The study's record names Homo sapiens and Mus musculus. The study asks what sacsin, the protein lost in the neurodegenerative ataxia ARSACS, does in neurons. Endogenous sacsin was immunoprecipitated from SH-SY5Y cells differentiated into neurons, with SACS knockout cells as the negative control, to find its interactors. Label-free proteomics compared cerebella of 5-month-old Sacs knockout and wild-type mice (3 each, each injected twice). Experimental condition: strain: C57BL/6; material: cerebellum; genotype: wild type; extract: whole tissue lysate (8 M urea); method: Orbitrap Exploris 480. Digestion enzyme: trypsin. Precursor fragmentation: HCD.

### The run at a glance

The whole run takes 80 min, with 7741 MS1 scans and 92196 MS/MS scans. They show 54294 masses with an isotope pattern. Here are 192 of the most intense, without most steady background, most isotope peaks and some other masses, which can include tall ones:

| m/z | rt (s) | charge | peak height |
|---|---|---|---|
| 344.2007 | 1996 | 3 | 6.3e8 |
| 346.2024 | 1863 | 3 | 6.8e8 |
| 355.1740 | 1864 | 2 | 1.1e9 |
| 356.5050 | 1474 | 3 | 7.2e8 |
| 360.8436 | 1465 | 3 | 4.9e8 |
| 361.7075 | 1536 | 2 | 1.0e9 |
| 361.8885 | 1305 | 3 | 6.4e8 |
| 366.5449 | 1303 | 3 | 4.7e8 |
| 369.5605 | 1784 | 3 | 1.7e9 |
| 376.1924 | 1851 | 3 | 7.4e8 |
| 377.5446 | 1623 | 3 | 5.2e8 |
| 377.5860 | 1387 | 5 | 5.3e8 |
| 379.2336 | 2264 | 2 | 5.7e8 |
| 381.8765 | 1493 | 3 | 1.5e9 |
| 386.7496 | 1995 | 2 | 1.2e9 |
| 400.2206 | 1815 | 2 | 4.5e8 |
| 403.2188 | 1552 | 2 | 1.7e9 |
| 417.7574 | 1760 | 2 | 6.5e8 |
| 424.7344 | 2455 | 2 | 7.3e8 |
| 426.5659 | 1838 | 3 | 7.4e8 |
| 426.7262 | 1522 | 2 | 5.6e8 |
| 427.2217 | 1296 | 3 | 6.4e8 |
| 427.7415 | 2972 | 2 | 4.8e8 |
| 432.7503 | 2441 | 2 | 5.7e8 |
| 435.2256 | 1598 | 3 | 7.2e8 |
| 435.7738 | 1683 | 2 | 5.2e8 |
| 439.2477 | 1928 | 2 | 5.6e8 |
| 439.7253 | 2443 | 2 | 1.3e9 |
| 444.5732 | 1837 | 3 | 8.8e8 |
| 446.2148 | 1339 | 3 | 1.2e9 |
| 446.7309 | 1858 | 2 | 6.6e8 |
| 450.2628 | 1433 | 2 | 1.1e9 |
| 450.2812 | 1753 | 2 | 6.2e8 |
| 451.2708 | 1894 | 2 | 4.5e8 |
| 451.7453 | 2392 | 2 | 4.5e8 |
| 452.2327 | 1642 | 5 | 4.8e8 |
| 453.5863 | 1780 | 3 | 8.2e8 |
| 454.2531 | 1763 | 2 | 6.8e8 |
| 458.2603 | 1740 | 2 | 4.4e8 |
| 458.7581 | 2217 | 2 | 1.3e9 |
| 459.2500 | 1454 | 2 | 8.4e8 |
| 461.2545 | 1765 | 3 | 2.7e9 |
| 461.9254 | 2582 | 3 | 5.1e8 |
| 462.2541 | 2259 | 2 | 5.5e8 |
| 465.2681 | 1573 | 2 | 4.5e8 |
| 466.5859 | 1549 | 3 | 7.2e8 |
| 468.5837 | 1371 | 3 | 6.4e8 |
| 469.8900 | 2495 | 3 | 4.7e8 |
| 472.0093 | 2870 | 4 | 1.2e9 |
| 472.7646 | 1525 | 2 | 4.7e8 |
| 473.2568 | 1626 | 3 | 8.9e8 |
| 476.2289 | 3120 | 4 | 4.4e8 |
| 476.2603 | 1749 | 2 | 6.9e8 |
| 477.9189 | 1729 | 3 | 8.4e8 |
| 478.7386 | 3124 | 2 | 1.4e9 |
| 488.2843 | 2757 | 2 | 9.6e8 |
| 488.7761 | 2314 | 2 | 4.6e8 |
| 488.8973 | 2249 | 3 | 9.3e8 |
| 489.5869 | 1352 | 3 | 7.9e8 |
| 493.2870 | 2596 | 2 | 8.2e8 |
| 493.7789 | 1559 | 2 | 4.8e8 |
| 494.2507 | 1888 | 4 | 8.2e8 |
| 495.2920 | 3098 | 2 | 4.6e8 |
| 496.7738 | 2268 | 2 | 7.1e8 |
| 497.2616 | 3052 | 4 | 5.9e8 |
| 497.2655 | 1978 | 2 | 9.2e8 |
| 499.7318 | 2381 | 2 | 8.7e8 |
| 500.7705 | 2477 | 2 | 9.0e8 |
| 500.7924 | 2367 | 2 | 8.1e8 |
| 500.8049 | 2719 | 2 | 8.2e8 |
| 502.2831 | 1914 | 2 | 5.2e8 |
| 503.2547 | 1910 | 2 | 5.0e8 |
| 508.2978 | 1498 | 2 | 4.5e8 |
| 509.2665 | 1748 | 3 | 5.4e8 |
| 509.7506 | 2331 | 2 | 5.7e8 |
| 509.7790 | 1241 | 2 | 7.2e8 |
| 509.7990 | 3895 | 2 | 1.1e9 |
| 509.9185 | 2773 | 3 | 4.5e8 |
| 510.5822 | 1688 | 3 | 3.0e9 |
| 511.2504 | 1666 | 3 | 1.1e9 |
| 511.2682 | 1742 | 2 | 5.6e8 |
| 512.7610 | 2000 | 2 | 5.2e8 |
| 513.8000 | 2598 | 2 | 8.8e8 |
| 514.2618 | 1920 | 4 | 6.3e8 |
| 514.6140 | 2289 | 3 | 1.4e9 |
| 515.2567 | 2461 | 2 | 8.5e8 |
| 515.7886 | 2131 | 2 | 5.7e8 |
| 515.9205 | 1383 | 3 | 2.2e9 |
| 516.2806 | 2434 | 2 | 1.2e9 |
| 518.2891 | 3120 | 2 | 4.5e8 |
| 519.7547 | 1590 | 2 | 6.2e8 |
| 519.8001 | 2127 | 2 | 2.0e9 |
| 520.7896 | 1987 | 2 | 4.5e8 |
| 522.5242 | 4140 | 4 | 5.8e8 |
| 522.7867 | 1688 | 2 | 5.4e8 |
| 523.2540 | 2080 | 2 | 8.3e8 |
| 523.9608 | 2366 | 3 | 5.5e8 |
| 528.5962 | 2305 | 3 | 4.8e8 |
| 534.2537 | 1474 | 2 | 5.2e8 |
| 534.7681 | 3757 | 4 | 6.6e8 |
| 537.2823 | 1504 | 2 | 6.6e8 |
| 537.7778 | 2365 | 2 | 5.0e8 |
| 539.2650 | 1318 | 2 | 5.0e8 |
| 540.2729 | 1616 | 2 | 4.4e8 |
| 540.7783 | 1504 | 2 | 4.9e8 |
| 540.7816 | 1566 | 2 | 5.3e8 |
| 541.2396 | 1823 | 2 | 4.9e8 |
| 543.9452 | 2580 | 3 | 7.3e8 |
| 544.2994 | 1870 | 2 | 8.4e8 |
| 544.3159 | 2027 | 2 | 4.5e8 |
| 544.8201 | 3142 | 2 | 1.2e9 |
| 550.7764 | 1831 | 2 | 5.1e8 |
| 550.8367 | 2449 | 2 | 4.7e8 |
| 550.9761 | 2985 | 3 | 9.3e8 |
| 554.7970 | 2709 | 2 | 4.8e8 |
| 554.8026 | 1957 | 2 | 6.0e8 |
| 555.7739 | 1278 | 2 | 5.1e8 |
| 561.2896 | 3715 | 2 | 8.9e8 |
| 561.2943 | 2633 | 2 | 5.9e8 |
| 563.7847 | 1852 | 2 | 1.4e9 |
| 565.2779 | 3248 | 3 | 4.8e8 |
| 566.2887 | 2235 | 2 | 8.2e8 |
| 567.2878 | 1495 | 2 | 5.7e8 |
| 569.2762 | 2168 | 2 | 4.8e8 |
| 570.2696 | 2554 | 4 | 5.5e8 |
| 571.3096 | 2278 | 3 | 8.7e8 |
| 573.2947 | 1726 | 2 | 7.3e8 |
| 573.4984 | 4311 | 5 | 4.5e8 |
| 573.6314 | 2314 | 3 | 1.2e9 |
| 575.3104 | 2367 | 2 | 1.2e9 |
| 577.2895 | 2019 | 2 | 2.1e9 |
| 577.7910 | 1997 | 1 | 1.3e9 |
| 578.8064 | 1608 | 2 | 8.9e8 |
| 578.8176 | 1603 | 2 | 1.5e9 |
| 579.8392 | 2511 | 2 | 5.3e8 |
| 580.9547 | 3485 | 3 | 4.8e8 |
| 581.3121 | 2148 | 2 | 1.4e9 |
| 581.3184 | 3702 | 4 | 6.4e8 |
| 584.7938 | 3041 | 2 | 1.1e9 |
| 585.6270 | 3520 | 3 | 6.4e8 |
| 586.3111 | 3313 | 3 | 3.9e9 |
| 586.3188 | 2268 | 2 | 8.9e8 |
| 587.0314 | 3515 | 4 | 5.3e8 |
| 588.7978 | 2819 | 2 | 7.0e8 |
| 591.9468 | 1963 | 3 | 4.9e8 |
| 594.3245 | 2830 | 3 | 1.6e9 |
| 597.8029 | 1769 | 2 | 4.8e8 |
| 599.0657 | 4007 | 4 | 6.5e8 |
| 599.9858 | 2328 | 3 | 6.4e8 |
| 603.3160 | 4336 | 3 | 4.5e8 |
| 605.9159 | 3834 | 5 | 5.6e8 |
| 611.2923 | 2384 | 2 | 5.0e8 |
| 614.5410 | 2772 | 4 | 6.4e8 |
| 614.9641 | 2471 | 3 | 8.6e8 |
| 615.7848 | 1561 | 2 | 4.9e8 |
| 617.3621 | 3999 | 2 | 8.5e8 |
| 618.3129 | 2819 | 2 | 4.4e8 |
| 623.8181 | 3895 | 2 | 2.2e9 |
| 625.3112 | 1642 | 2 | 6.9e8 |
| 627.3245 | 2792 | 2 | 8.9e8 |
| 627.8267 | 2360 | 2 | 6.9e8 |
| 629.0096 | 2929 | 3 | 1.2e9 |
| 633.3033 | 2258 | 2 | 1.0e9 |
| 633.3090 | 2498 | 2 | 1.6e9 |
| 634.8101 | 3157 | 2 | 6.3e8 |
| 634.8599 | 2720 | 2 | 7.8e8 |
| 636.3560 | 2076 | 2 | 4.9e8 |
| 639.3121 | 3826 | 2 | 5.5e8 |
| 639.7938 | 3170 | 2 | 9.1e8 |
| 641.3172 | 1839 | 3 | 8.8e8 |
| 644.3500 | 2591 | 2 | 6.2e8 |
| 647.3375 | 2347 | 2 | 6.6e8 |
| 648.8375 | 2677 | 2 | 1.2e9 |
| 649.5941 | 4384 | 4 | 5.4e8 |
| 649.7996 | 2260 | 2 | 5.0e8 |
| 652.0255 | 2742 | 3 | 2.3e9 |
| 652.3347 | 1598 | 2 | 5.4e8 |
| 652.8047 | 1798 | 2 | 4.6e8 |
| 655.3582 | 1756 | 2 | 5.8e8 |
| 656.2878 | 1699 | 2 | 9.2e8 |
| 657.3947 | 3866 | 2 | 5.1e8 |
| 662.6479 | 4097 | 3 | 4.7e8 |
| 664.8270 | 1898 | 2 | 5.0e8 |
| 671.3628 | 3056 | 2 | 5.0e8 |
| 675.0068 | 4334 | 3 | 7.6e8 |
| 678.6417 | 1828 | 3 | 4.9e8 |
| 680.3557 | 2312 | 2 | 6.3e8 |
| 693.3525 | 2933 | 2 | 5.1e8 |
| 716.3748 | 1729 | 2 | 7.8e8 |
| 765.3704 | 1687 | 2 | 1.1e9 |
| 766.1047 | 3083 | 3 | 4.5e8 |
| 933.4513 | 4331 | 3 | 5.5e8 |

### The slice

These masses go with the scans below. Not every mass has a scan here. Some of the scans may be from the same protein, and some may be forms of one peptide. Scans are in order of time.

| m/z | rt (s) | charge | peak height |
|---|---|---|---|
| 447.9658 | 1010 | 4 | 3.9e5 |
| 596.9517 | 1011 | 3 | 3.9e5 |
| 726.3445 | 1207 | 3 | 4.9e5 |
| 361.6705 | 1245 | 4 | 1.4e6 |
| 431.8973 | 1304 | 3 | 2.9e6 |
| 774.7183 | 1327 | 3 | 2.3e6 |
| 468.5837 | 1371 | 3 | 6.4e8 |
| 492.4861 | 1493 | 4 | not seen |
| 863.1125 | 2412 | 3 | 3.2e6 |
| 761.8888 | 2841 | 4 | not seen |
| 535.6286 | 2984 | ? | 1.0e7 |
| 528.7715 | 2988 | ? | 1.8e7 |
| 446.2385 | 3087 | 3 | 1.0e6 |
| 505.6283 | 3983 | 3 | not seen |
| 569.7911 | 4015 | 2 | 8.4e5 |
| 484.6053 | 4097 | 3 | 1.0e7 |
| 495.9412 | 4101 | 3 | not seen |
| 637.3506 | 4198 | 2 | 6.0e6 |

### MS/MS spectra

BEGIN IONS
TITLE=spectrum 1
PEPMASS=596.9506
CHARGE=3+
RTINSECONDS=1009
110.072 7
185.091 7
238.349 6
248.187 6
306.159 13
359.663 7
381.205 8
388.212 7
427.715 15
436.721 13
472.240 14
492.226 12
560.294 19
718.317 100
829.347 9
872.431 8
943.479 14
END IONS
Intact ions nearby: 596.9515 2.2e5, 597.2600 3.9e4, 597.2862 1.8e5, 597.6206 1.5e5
Sequence: IHHATPSQAQPEGEMR, probability 90%
Matched peaks:
imm(H)	110.072
PS internal	185.091
y2	306.159
y6++	359.663
b3	388.212
b8-H2O++	427.715
b8++	436.721
b9++	472.240
y4	492.226
b5	560.294
y6	718.317
y7-NH3	829.347
b8	872.431
b9	943.479

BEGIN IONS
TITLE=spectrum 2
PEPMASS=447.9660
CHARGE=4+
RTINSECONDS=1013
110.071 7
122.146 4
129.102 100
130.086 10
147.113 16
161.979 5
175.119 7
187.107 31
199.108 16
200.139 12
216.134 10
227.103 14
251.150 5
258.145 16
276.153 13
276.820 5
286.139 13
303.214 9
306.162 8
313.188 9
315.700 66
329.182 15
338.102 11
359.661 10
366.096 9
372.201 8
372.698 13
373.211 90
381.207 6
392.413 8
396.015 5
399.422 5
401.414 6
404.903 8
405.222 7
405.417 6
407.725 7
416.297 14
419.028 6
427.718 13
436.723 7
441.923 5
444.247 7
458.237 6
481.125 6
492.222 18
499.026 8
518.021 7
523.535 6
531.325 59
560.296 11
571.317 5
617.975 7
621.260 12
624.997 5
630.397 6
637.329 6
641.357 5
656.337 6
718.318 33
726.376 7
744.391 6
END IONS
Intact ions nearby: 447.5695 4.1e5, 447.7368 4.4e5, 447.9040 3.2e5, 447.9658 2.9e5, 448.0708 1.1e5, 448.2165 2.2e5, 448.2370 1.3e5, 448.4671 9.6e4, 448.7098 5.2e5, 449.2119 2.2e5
Same neutral mass as scan 1, at another charge and at about the same time. The peaks in common include scan 1's b5, b8++, y2, y4, y6 and y6++.
Sequence: IHHATPSQAQPEGEMR, probability 99%
Matched peaks:
imm(H)	110.071
y1	175.119
b2	251.150
TPS internal	286.139
y2	306.162
b6++	329.182
y6++	359.661
b7++	372.698
b8-H2O++	427.718
b8++	436.723
y4	492.222
b5	560.296
y5	621.260
y6	718.318
b7-H2O	726.376
b7	744.391

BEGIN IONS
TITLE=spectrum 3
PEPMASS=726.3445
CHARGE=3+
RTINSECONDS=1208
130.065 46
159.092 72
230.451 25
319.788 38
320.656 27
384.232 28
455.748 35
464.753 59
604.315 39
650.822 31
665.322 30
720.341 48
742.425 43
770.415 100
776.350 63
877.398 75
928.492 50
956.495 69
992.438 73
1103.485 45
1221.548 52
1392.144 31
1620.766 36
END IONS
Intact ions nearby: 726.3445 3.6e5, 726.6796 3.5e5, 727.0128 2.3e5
Sequence: RKTEPSAWTQDTGDTNANGK, probability 90%
Matched peaks:
imm(W)	159.092
y6	604.315
b11++	650.822
p-H2O+++	720.341
a7	742.425
b7	770.415
y8	776.350
y9	877.398
b8	956.495
y10	992.438
y12	1221.548

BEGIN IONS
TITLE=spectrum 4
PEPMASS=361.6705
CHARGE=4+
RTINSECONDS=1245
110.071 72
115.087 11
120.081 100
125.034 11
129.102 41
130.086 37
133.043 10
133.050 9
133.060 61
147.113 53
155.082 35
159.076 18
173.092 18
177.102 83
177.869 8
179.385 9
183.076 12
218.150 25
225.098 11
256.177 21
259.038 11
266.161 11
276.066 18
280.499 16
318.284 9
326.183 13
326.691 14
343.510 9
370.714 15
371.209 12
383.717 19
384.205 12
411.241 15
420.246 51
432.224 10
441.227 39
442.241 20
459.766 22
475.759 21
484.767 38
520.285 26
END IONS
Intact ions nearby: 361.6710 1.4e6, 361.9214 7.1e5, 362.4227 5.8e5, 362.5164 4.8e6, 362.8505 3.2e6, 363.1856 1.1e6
Sequence: DC[Carbamidomethyl]EAEVRAAASHK, probability 99%
Matched peaks:
imm(H)	110.071
y1-H2O	129.102
y1-NH3	130.086
imm(C(cam))	133.043
y1	147.113
AS internal	159.076
y3-H2O++	177.102
SH internal	225.098
VR internal	256.177
y2-H2O	266.161
b2	276.066
y8+++	280.499
y7++	370.714
y8-H2O++	411.241
y8++	420.246
y4	442.241
y9-H2O++	475.759
y9++	484.767
y10++	520.285

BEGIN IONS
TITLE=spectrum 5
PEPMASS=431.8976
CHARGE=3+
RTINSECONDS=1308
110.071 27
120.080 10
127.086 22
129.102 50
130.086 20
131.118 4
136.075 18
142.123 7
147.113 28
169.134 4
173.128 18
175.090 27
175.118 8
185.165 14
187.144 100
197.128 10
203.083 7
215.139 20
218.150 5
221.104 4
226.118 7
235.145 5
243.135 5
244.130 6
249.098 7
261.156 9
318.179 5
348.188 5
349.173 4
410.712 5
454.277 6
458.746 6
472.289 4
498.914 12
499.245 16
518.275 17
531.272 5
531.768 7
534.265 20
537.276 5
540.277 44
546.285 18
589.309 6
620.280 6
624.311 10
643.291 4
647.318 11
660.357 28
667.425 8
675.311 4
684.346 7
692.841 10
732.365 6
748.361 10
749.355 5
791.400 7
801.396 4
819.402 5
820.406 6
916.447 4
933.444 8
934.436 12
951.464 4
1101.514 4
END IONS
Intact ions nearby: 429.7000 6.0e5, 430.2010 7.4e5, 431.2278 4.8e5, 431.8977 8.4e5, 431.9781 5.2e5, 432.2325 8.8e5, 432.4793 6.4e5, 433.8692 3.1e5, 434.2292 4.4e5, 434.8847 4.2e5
Sequence: TIYVRDPTSNK, probability 99%
Matched peaks:
y1-H2O	129.102
y1-NH3	130.086
imm(Y)	136.075
y1	147.113
a2	187.144
b2-H2O	197.128
b2	215.139
y2-NH3	244.130
y2	261.156
y3	348.188
y8++	458.746
y9-H2O++	531.272
y9-NH3++	531.768
YVRD internal	534.265
y9++	540.277
y5	546.285

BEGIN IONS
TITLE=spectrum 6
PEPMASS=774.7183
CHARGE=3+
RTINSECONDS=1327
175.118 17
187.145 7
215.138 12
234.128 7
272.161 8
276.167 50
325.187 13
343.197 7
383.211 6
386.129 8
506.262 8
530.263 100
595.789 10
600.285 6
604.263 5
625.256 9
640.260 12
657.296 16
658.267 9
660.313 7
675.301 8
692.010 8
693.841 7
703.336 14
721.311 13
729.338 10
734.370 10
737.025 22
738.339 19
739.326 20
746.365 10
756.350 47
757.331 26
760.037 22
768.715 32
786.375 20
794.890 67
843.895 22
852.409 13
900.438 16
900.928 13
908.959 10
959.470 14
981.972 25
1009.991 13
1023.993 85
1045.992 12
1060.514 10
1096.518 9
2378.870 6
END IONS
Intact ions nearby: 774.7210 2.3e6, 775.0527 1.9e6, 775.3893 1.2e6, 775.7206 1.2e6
Sequence: LTQYIDGQGRPRTSQSEETR, probability 90%
Matched peaks:
y1	175.118
a2	187.145
b2	215.138
y2	276.167
b3-H2O	325.187
b3	343.197
b4	506.262
y10++	595.789
y12-NH3++	693.841
y18+++	703.336
b6	734.370
y19+++	737.025
p-H2O+++	768.715
y14-NH3++	786.375
y14++	794.890
y15-NH3++	843.895
y15++	852.409
y16-NH3++	900.438
b17++	959.470
y17-NH3++	981.972
b18++	1023.993
y18-NH3++	1045.992
y19-NH3++	1096.518

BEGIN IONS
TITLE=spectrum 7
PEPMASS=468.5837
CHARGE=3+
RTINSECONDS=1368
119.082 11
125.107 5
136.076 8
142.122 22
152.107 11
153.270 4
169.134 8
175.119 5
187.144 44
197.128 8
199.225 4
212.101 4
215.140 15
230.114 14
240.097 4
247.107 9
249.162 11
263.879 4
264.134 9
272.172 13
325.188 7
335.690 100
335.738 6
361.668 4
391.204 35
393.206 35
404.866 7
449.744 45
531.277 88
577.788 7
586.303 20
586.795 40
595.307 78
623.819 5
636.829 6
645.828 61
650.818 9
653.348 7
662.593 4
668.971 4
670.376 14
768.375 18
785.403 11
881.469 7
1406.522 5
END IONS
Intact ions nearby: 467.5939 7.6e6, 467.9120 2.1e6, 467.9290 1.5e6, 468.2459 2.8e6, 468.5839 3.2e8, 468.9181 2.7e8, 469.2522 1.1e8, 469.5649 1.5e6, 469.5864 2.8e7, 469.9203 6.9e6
Against scan 6, the neutral mass is about 918.40 Da lighter. Shared peaks include scan 6's b2 and y1. Moved by the same mass, divided by the ion's charge: that scan's y14++ to 335.690 (y6++ here), y15++ to 393.206 (y7++ here).
Sequence: LTQYIDGQGRPR, probability 99%
Matched peaks:
imm(Y)	136.076
y1	175.119
a2	187.144
b2-H2O	197.128
TQ-H2O internal	212.101
b2	215.140
TQ internal	230.114
y2	272.172
b3-H2O	325.188
y6++	335.690
y7++	393.206
y8++	449.744
y9++	531.277
y10-H2O++	586.303
y10-NH3++	586.795
y10++	595.307
y11-H2O++	636.829
y11++	645.828
y6-NH3	653.348
y6	670.376
y7-NH3	768.375
y7	785.403

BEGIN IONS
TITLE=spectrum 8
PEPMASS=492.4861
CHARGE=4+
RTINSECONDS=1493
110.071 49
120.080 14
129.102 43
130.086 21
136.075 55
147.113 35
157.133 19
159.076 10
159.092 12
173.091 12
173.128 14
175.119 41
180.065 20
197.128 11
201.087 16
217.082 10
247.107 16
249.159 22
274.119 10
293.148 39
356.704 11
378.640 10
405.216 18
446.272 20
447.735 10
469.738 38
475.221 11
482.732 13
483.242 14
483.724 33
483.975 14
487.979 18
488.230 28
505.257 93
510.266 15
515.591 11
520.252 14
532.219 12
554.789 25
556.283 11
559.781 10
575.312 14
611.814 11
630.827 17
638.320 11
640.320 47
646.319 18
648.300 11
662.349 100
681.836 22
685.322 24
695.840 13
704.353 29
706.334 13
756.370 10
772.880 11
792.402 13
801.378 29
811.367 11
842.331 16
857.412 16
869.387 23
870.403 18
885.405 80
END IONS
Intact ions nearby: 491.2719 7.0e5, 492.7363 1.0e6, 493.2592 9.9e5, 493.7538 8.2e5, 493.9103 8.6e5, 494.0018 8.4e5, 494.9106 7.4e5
Sequence: QYMHQGNVAETTRFER, probability 99%
Matched peaks:
imm(H)	110.071
imm(F)	120.080
imm(Y)	136.075
y1	175.119
b2-H2O	274.119
y6++	405.216
y7++	469.738
p-H2O++++	487.979
p-NH3++++	488.230
y8++	505.257
y13+++	515.591
y9++	554.789
y10++	611.814
y11++	640.320
y12-NH3++	695.840
y12++	704.353
y13++	772.880
y6-NH3	792.402
b7-NH3	842.331

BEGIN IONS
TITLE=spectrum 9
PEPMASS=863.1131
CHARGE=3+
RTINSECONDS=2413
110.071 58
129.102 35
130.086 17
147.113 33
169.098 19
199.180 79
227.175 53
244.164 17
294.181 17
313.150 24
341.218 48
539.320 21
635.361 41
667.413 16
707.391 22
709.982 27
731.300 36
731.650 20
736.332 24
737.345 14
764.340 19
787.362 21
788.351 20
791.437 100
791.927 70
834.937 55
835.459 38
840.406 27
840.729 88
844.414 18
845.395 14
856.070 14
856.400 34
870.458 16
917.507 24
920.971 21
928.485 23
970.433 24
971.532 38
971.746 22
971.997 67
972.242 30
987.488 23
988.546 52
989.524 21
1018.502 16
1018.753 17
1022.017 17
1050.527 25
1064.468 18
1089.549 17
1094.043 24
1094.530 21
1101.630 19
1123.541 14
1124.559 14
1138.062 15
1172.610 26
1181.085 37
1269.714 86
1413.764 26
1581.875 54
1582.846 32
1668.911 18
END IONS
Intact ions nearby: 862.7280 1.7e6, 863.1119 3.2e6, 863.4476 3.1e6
Sequence: LLSSSGTSDASPAGSPALASYKPTPPK, probability 99%
Matched peaks:
y1-H2O	129.102
y1-NH3	130.086
y1	147.113
PA internal	169.098
a2	199.180
b2	227.175
y2	244.164
SPAG internal	313.150
y3	341.218
y5	539.320
y12++	635.361
y6	667.413
y14++	707.391
y16++	791.437
y17++	834.937
y18++	870.458
y8	917.507
y9-NH3	971.532
y9	988.546
y21++	1022.017
y22++	1050.527
y23++	1094.043
y10	1101.630
b25++	1172.610
y25++	1181.085
y12	1269.714
y14	1413.764
y16	1581.875
y17	1668.911

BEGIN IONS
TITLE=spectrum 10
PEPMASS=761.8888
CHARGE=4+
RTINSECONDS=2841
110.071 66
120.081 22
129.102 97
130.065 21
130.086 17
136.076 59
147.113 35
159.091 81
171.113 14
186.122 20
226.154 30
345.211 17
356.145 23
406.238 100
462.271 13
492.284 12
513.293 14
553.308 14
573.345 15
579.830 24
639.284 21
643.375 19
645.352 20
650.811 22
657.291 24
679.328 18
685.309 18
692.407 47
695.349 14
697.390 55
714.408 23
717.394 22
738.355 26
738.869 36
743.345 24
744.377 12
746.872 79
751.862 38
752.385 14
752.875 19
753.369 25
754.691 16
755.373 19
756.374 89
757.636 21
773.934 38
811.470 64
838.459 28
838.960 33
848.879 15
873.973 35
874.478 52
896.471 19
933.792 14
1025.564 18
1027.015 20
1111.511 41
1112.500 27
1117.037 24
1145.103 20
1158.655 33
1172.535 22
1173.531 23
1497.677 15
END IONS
Sequence: EVQHYVPEEWAEYPKPIHPAGLQPTK picked at isotope +1, probability 99%
Matched peaks:
imm(H)	110.071
y1-H2O	129.102
y1-NH3	130.086
imm(Y)	136.076
y1	147.113
imm(W)	159.091
GL internal	171.113
PK internal	226.154
y3	345.211
PEE internal	356.145
y8++	406.238
PKPIH internal	573.345
y11++	579.830
b5-H2O	639.284
y6	643.375
b5	657.291
y13++	692.407
y7-NH3	697.390
y7	714.408
b6-H2O	738.355
b6	756.374
y14++	773.934
y8	811.470
y15++	838.459
y15++ iso1	838.960
y16++	873.973
y16++ iso1	874.478
y23+++	896.471
b9	1111.511
b18++	1117.037
y11	1158.655
b12	1497.677

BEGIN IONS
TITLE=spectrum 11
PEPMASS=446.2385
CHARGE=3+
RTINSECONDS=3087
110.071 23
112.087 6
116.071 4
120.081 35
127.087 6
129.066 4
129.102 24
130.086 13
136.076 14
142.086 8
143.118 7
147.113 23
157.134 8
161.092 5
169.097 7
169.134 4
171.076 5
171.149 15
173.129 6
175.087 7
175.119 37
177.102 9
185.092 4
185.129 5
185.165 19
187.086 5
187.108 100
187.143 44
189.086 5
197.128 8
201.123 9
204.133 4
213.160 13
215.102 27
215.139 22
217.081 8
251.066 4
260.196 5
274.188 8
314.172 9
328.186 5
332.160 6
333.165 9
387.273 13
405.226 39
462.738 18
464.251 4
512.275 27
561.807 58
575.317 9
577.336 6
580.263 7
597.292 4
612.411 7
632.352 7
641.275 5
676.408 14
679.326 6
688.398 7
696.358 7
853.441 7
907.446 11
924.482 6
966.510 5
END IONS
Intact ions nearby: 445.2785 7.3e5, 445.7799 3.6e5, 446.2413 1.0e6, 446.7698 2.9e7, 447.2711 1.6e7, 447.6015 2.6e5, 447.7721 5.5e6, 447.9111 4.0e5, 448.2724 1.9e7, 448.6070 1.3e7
Sequence: DVVVDLVCYRR, probability 99%
Matched peaks:
imm(R-NH3)	112.087
imm(Y)	136.076
y1	175.119
LV-CO internal	185.165
a2	187.108
LV internal	213.160
b2	215.102
b3	314.172
VDL internal	328.186
y6++	405.226
y7++	462.738
y8++	512.275
y9++	561.807
y4-NH3	580.263
y4	597.292
y5-NH3	679.326
y5	696.358
y7-NH3	907.446
y7	924.482

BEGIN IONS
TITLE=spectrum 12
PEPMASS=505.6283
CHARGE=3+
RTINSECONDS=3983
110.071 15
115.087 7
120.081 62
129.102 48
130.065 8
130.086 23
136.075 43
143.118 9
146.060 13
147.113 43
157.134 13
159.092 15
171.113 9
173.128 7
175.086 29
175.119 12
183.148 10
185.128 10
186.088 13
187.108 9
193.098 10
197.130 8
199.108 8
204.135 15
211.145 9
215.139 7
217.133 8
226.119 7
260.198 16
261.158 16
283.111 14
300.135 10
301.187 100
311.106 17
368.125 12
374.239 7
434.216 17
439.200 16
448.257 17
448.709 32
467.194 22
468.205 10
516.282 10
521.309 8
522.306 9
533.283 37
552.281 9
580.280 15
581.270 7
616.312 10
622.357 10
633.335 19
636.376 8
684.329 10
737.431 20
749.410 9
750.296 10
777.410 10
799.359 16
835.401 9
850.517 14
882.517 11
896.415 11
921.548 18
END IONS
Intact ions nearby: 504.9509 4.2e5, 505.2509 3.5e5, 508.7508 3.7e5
Sequence: LGYFLALTGYRLK, probability 99%
Matched peaks:
imm(F)	120.081
y1-H2O	129.102
y1-NH3	130.086
imm(Y)	136.075
a2	143.118
y1	147.113
b2	171.113
y2	260.198
y5	636.376
y6	737.431
y7	850.517
y8	921.548

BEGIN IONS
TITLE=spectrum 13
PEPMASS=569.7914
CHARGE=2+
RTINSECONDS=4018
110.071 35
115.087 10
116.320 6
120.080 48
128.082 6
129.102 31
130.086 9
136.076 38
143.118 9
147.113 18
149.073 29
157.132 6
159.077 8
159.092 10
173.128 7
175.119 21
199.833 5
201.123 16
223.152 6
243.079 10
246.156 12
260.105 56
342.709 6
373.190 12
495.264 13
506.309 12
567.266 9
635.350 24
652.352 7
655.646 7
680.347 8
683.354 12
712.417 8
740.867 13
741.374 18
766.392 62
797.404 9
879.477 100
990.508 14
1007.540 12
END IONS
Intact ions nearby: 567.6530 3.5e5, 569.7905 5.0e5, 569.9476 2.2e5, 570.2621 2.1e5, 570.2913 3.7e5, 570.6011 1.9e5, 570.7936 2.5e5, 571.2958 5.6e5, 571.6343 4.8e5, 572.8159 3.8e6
Sequence: MQIMEFLAR, probability 99%
Matched peaks:
imm(F)	120.080
y1	175.119
b2-NH3	243.079
y2	246.156
b2	260.105
b3	373.190
y8-H2O++	495.264
y4	506.309
y5	635.350
y6	766.392
y7	879.477
y8-NH3	990.508
y8	1007.540

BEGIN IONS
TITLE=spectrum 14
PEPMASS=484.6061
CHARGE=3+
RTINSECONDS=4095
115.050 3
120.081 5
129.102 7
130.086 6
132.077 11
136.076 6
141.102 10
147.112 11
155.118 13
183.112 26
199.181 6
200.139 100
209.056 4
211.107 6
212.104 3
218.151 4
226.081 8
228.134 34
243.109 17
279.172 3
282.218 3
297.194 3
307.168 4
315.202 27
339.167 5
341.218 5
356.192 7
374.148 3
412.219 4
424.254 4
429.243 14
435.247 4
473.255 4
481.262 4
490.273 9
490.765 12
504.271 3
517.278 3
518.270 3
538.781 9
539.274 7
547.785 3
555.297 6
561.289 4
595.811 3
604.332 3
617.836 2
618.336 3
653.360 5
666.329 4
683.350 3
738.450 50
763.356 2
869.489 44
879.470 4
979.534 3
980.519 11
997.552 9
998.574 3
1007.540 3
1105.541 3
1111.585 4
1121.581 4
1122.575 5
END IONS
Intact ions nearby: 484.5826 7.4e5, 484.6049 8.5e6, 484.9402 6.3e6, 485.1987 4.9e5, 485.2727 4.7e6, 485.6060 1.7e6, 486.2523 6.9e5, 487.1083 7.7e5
Sequence: NLINQMLT[Dehydrated]INPAK, probability 85%
Matched peaks:
y1-H2O	129.102
y1-NH3	130.086
y1	147.112
a2	200.139
b2-NH3	211.107
NP internal	212.104
y2	218.151
b2	228.134
NQ internal	243.109
y3-H2O	297.194
y3	315.202
b3	341.218
INQ internal	356.192
NQM internal	374.148
y4-NH3	412.219
LT[Dehydrated]IN internal	424.254
y4	429.243
y8++	435.247
y9-H2O++	490.273
y9-NH3++	490.765
y10-NH3++	547.785
y11-NH3++	604.332
y7	738.450
y8	869.489
y9-H2O	979.534
y9-NH3	980.519
y9	997.552
y10	1111.585

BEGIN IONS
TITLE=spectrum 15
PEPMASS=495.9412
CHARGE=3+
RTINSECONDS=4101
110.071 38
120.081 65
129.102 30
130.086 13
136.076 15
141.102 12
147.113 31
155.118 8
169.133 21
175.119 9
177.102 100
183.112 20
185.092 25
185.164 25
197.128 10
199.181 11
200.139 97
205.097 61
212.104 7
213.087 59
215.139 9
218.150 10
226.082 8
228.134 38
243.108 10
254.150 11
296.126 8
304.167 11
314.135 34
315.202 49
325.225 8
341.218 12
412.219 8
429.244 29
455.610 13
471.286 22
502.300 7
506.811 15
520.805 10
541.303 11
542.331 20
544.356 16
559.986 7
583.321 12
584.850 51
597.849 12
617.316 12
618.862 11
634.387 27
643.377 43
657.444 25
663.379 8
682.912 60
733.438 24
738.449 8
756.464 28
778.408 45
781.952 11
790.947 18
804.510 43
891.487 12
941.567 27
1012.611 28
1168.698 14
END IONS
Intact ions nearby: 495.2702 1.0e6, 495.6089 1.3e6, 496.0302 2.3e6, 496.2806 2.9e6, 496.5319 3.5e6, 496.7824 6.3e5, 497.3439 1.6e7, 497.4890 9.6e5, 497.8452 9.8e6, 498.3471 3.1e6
Compared with scan 14, the neutral mass is about 34.01 Da heavier. The peaks in common include scan 14's b2, b3, y1, y2, y3 and y4.
Sequence: NLINQM[Oxidation]LTINPAK, probability 99%
Matched peaks:
y1-H2O	129.102
y1-NH3	130.086
y1	147.113
a2	200.139
y2	218.150
b2	228.134
y3	315.202
b3	341.218
y4-NH3	412.219
y4	429.244
y5	542.331
b5	583.321
y6	643.377
y7-H2O	738.449
y7	756.464
Likely also present: GFVPDTPVGVAHFLLQRK (4+, m/z 496.03): b2 205.097, b3 304.167, y4 544.356, y5 657.444, y6 804.510, y7 941.567, y8 1012.611, y10 1168.698

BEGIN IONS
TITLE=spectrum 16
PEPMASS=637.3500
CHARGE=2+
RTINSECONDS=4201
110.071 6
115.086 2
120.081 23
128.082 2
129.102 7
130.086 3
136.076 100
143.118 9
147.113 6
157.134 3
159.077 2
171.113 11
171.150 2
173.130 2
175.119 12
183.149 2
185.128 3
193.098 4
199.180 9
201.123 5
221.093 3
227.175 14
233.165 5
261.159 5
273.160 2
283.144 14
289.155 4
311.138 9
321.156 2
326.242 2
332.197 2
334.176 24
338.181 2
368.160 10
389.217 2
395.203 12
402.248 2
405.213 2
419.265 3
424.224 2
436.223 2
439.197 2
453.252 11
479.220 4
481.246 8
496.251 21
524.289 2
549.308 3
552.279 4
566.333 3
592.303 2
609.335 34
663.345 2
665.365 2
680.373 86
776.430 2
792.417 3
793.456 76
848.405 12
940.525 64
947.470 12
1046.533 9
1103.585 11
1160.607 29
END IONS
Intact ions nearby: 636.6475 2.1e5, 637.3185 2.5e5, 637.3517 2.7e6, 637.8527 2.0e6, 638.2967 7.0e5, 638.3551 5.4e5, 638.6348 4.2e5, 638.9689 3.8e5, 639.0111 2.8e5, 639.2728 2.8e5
Against scan 12, the neutral mass is about 241.18 Da lighter. Shared peaks include that scan's b2. Shifted by that mass: that scan's y5 to 395.203 (y3 here), y6 to 496.251 (y4 here), y7 to 609.335 (y5 here), y8 to 680.373 (y6 here).
Sequence: LGYFLALTGYR, probability 99%
Matched peaks:
imm(F)	120.081
imm(Y)	136.076
a2	143.118
LA-CO internal	157.134
TG internal	159.077
b2	171.113
y1	175.119
LA internal	185.128
GY-CO internal	193.098
GY internal	221.093
FL-CO internal	233.165
FL internal	261.159
YF-CO internal	283.144
YF internal	311.138
y2-NH3	321.156
FLA internal	332.197
b3	334.176
y2	338.181
GYF internal	368.160
y3	395.203
YFL internal	424.224
a4	453.252
y4-NH3	479.220
b4	481.246
y4	496.251
y5-NH3	592.303
y5	609.335
y6-NH3	663.345
b6	665.365
y6	680.373
y7-NH3	776.430
y7	793.456
y8	940.525
y9	1103.585
y10	1160.607

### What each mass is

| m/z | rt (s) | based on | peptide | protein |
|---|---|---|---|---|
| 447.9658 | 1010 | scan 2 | IHHATPSQAQPEGEMR | Ccdc92 |
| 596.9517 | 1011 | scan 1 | IHHATPSQAQPEGEMR | Ccdc92 |
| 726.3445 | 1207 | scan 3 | RKTEPSAWTQDTGDTNANGK | Mtdh |
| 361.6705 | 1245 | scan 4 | DC[Carbamidomethyl]EAEVRAAASHK | Ppp2r1a |
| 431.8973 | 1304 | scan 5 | TIYVRDPTSNK | Lyn |
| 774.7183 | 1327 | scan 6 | LTQYIDGQGRPRTSQSEETR | Camk2b (or a close relative) |
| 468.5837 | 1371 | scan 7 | LTQYIDGQGRPR | Camk2b (or a close relative) |
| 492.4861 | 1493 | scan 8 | QYMHQGNVAETTRFER | Cc2d1b |
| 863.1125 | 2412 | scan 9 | LLSSSGTSDASPAGSPALASYKPTPPK | Ccdc92 |
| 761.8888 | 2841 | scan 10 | EVQHYVPEEWAEYPKPIHPAGLQPTK picked at isotope +1 | Gpr37l1 |
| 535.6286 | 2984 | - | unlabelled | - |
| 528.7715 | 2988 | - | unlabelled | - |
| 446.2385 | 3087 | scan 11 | DVVVDLVCYRR | Ogdh (or a close relative) |
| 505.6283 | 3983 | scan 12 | LGYFLALTGYRLK | Hibch |
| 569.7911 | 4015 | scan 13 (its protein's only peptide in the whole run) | MQIMEFLAR | Ndn (rests on one peptide) |
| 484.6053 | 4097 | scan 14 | NLINQMLT[Dehydrated]INPAK | Camk2b (or a close relative) |
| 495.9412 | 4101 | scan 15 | NLINQM[Oxidation]LTINPAK | Camk2b (or a close relative) |
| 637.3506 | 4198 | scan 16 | LGYFLALTGYR | Hibch |

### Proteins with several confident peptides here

- Scans 1, 2 and 9: 2 peptides of Coiled-coil domain-containing protein 92 (Ccdc92, Q8VDN4). These scans cover residues 152-178 and 278-293 of its 314 residues.
- Scans 6, 7, 14 and 15: 3 peptides of Calcium/calmodulin-dependent protein kinase type II subunit beta (Camk2b, P28652). These scans cover residues 247-259 and 498-517 of its 542 residues. Each could also come from a close relative.
- Scans 12 and 16: 2 peptides of 3-hydroxyisobutyryl-CoA hydrolase, mitochondrial (Hibch, Q8QZS1). These scans cover residues 190-202 of its 385 residues.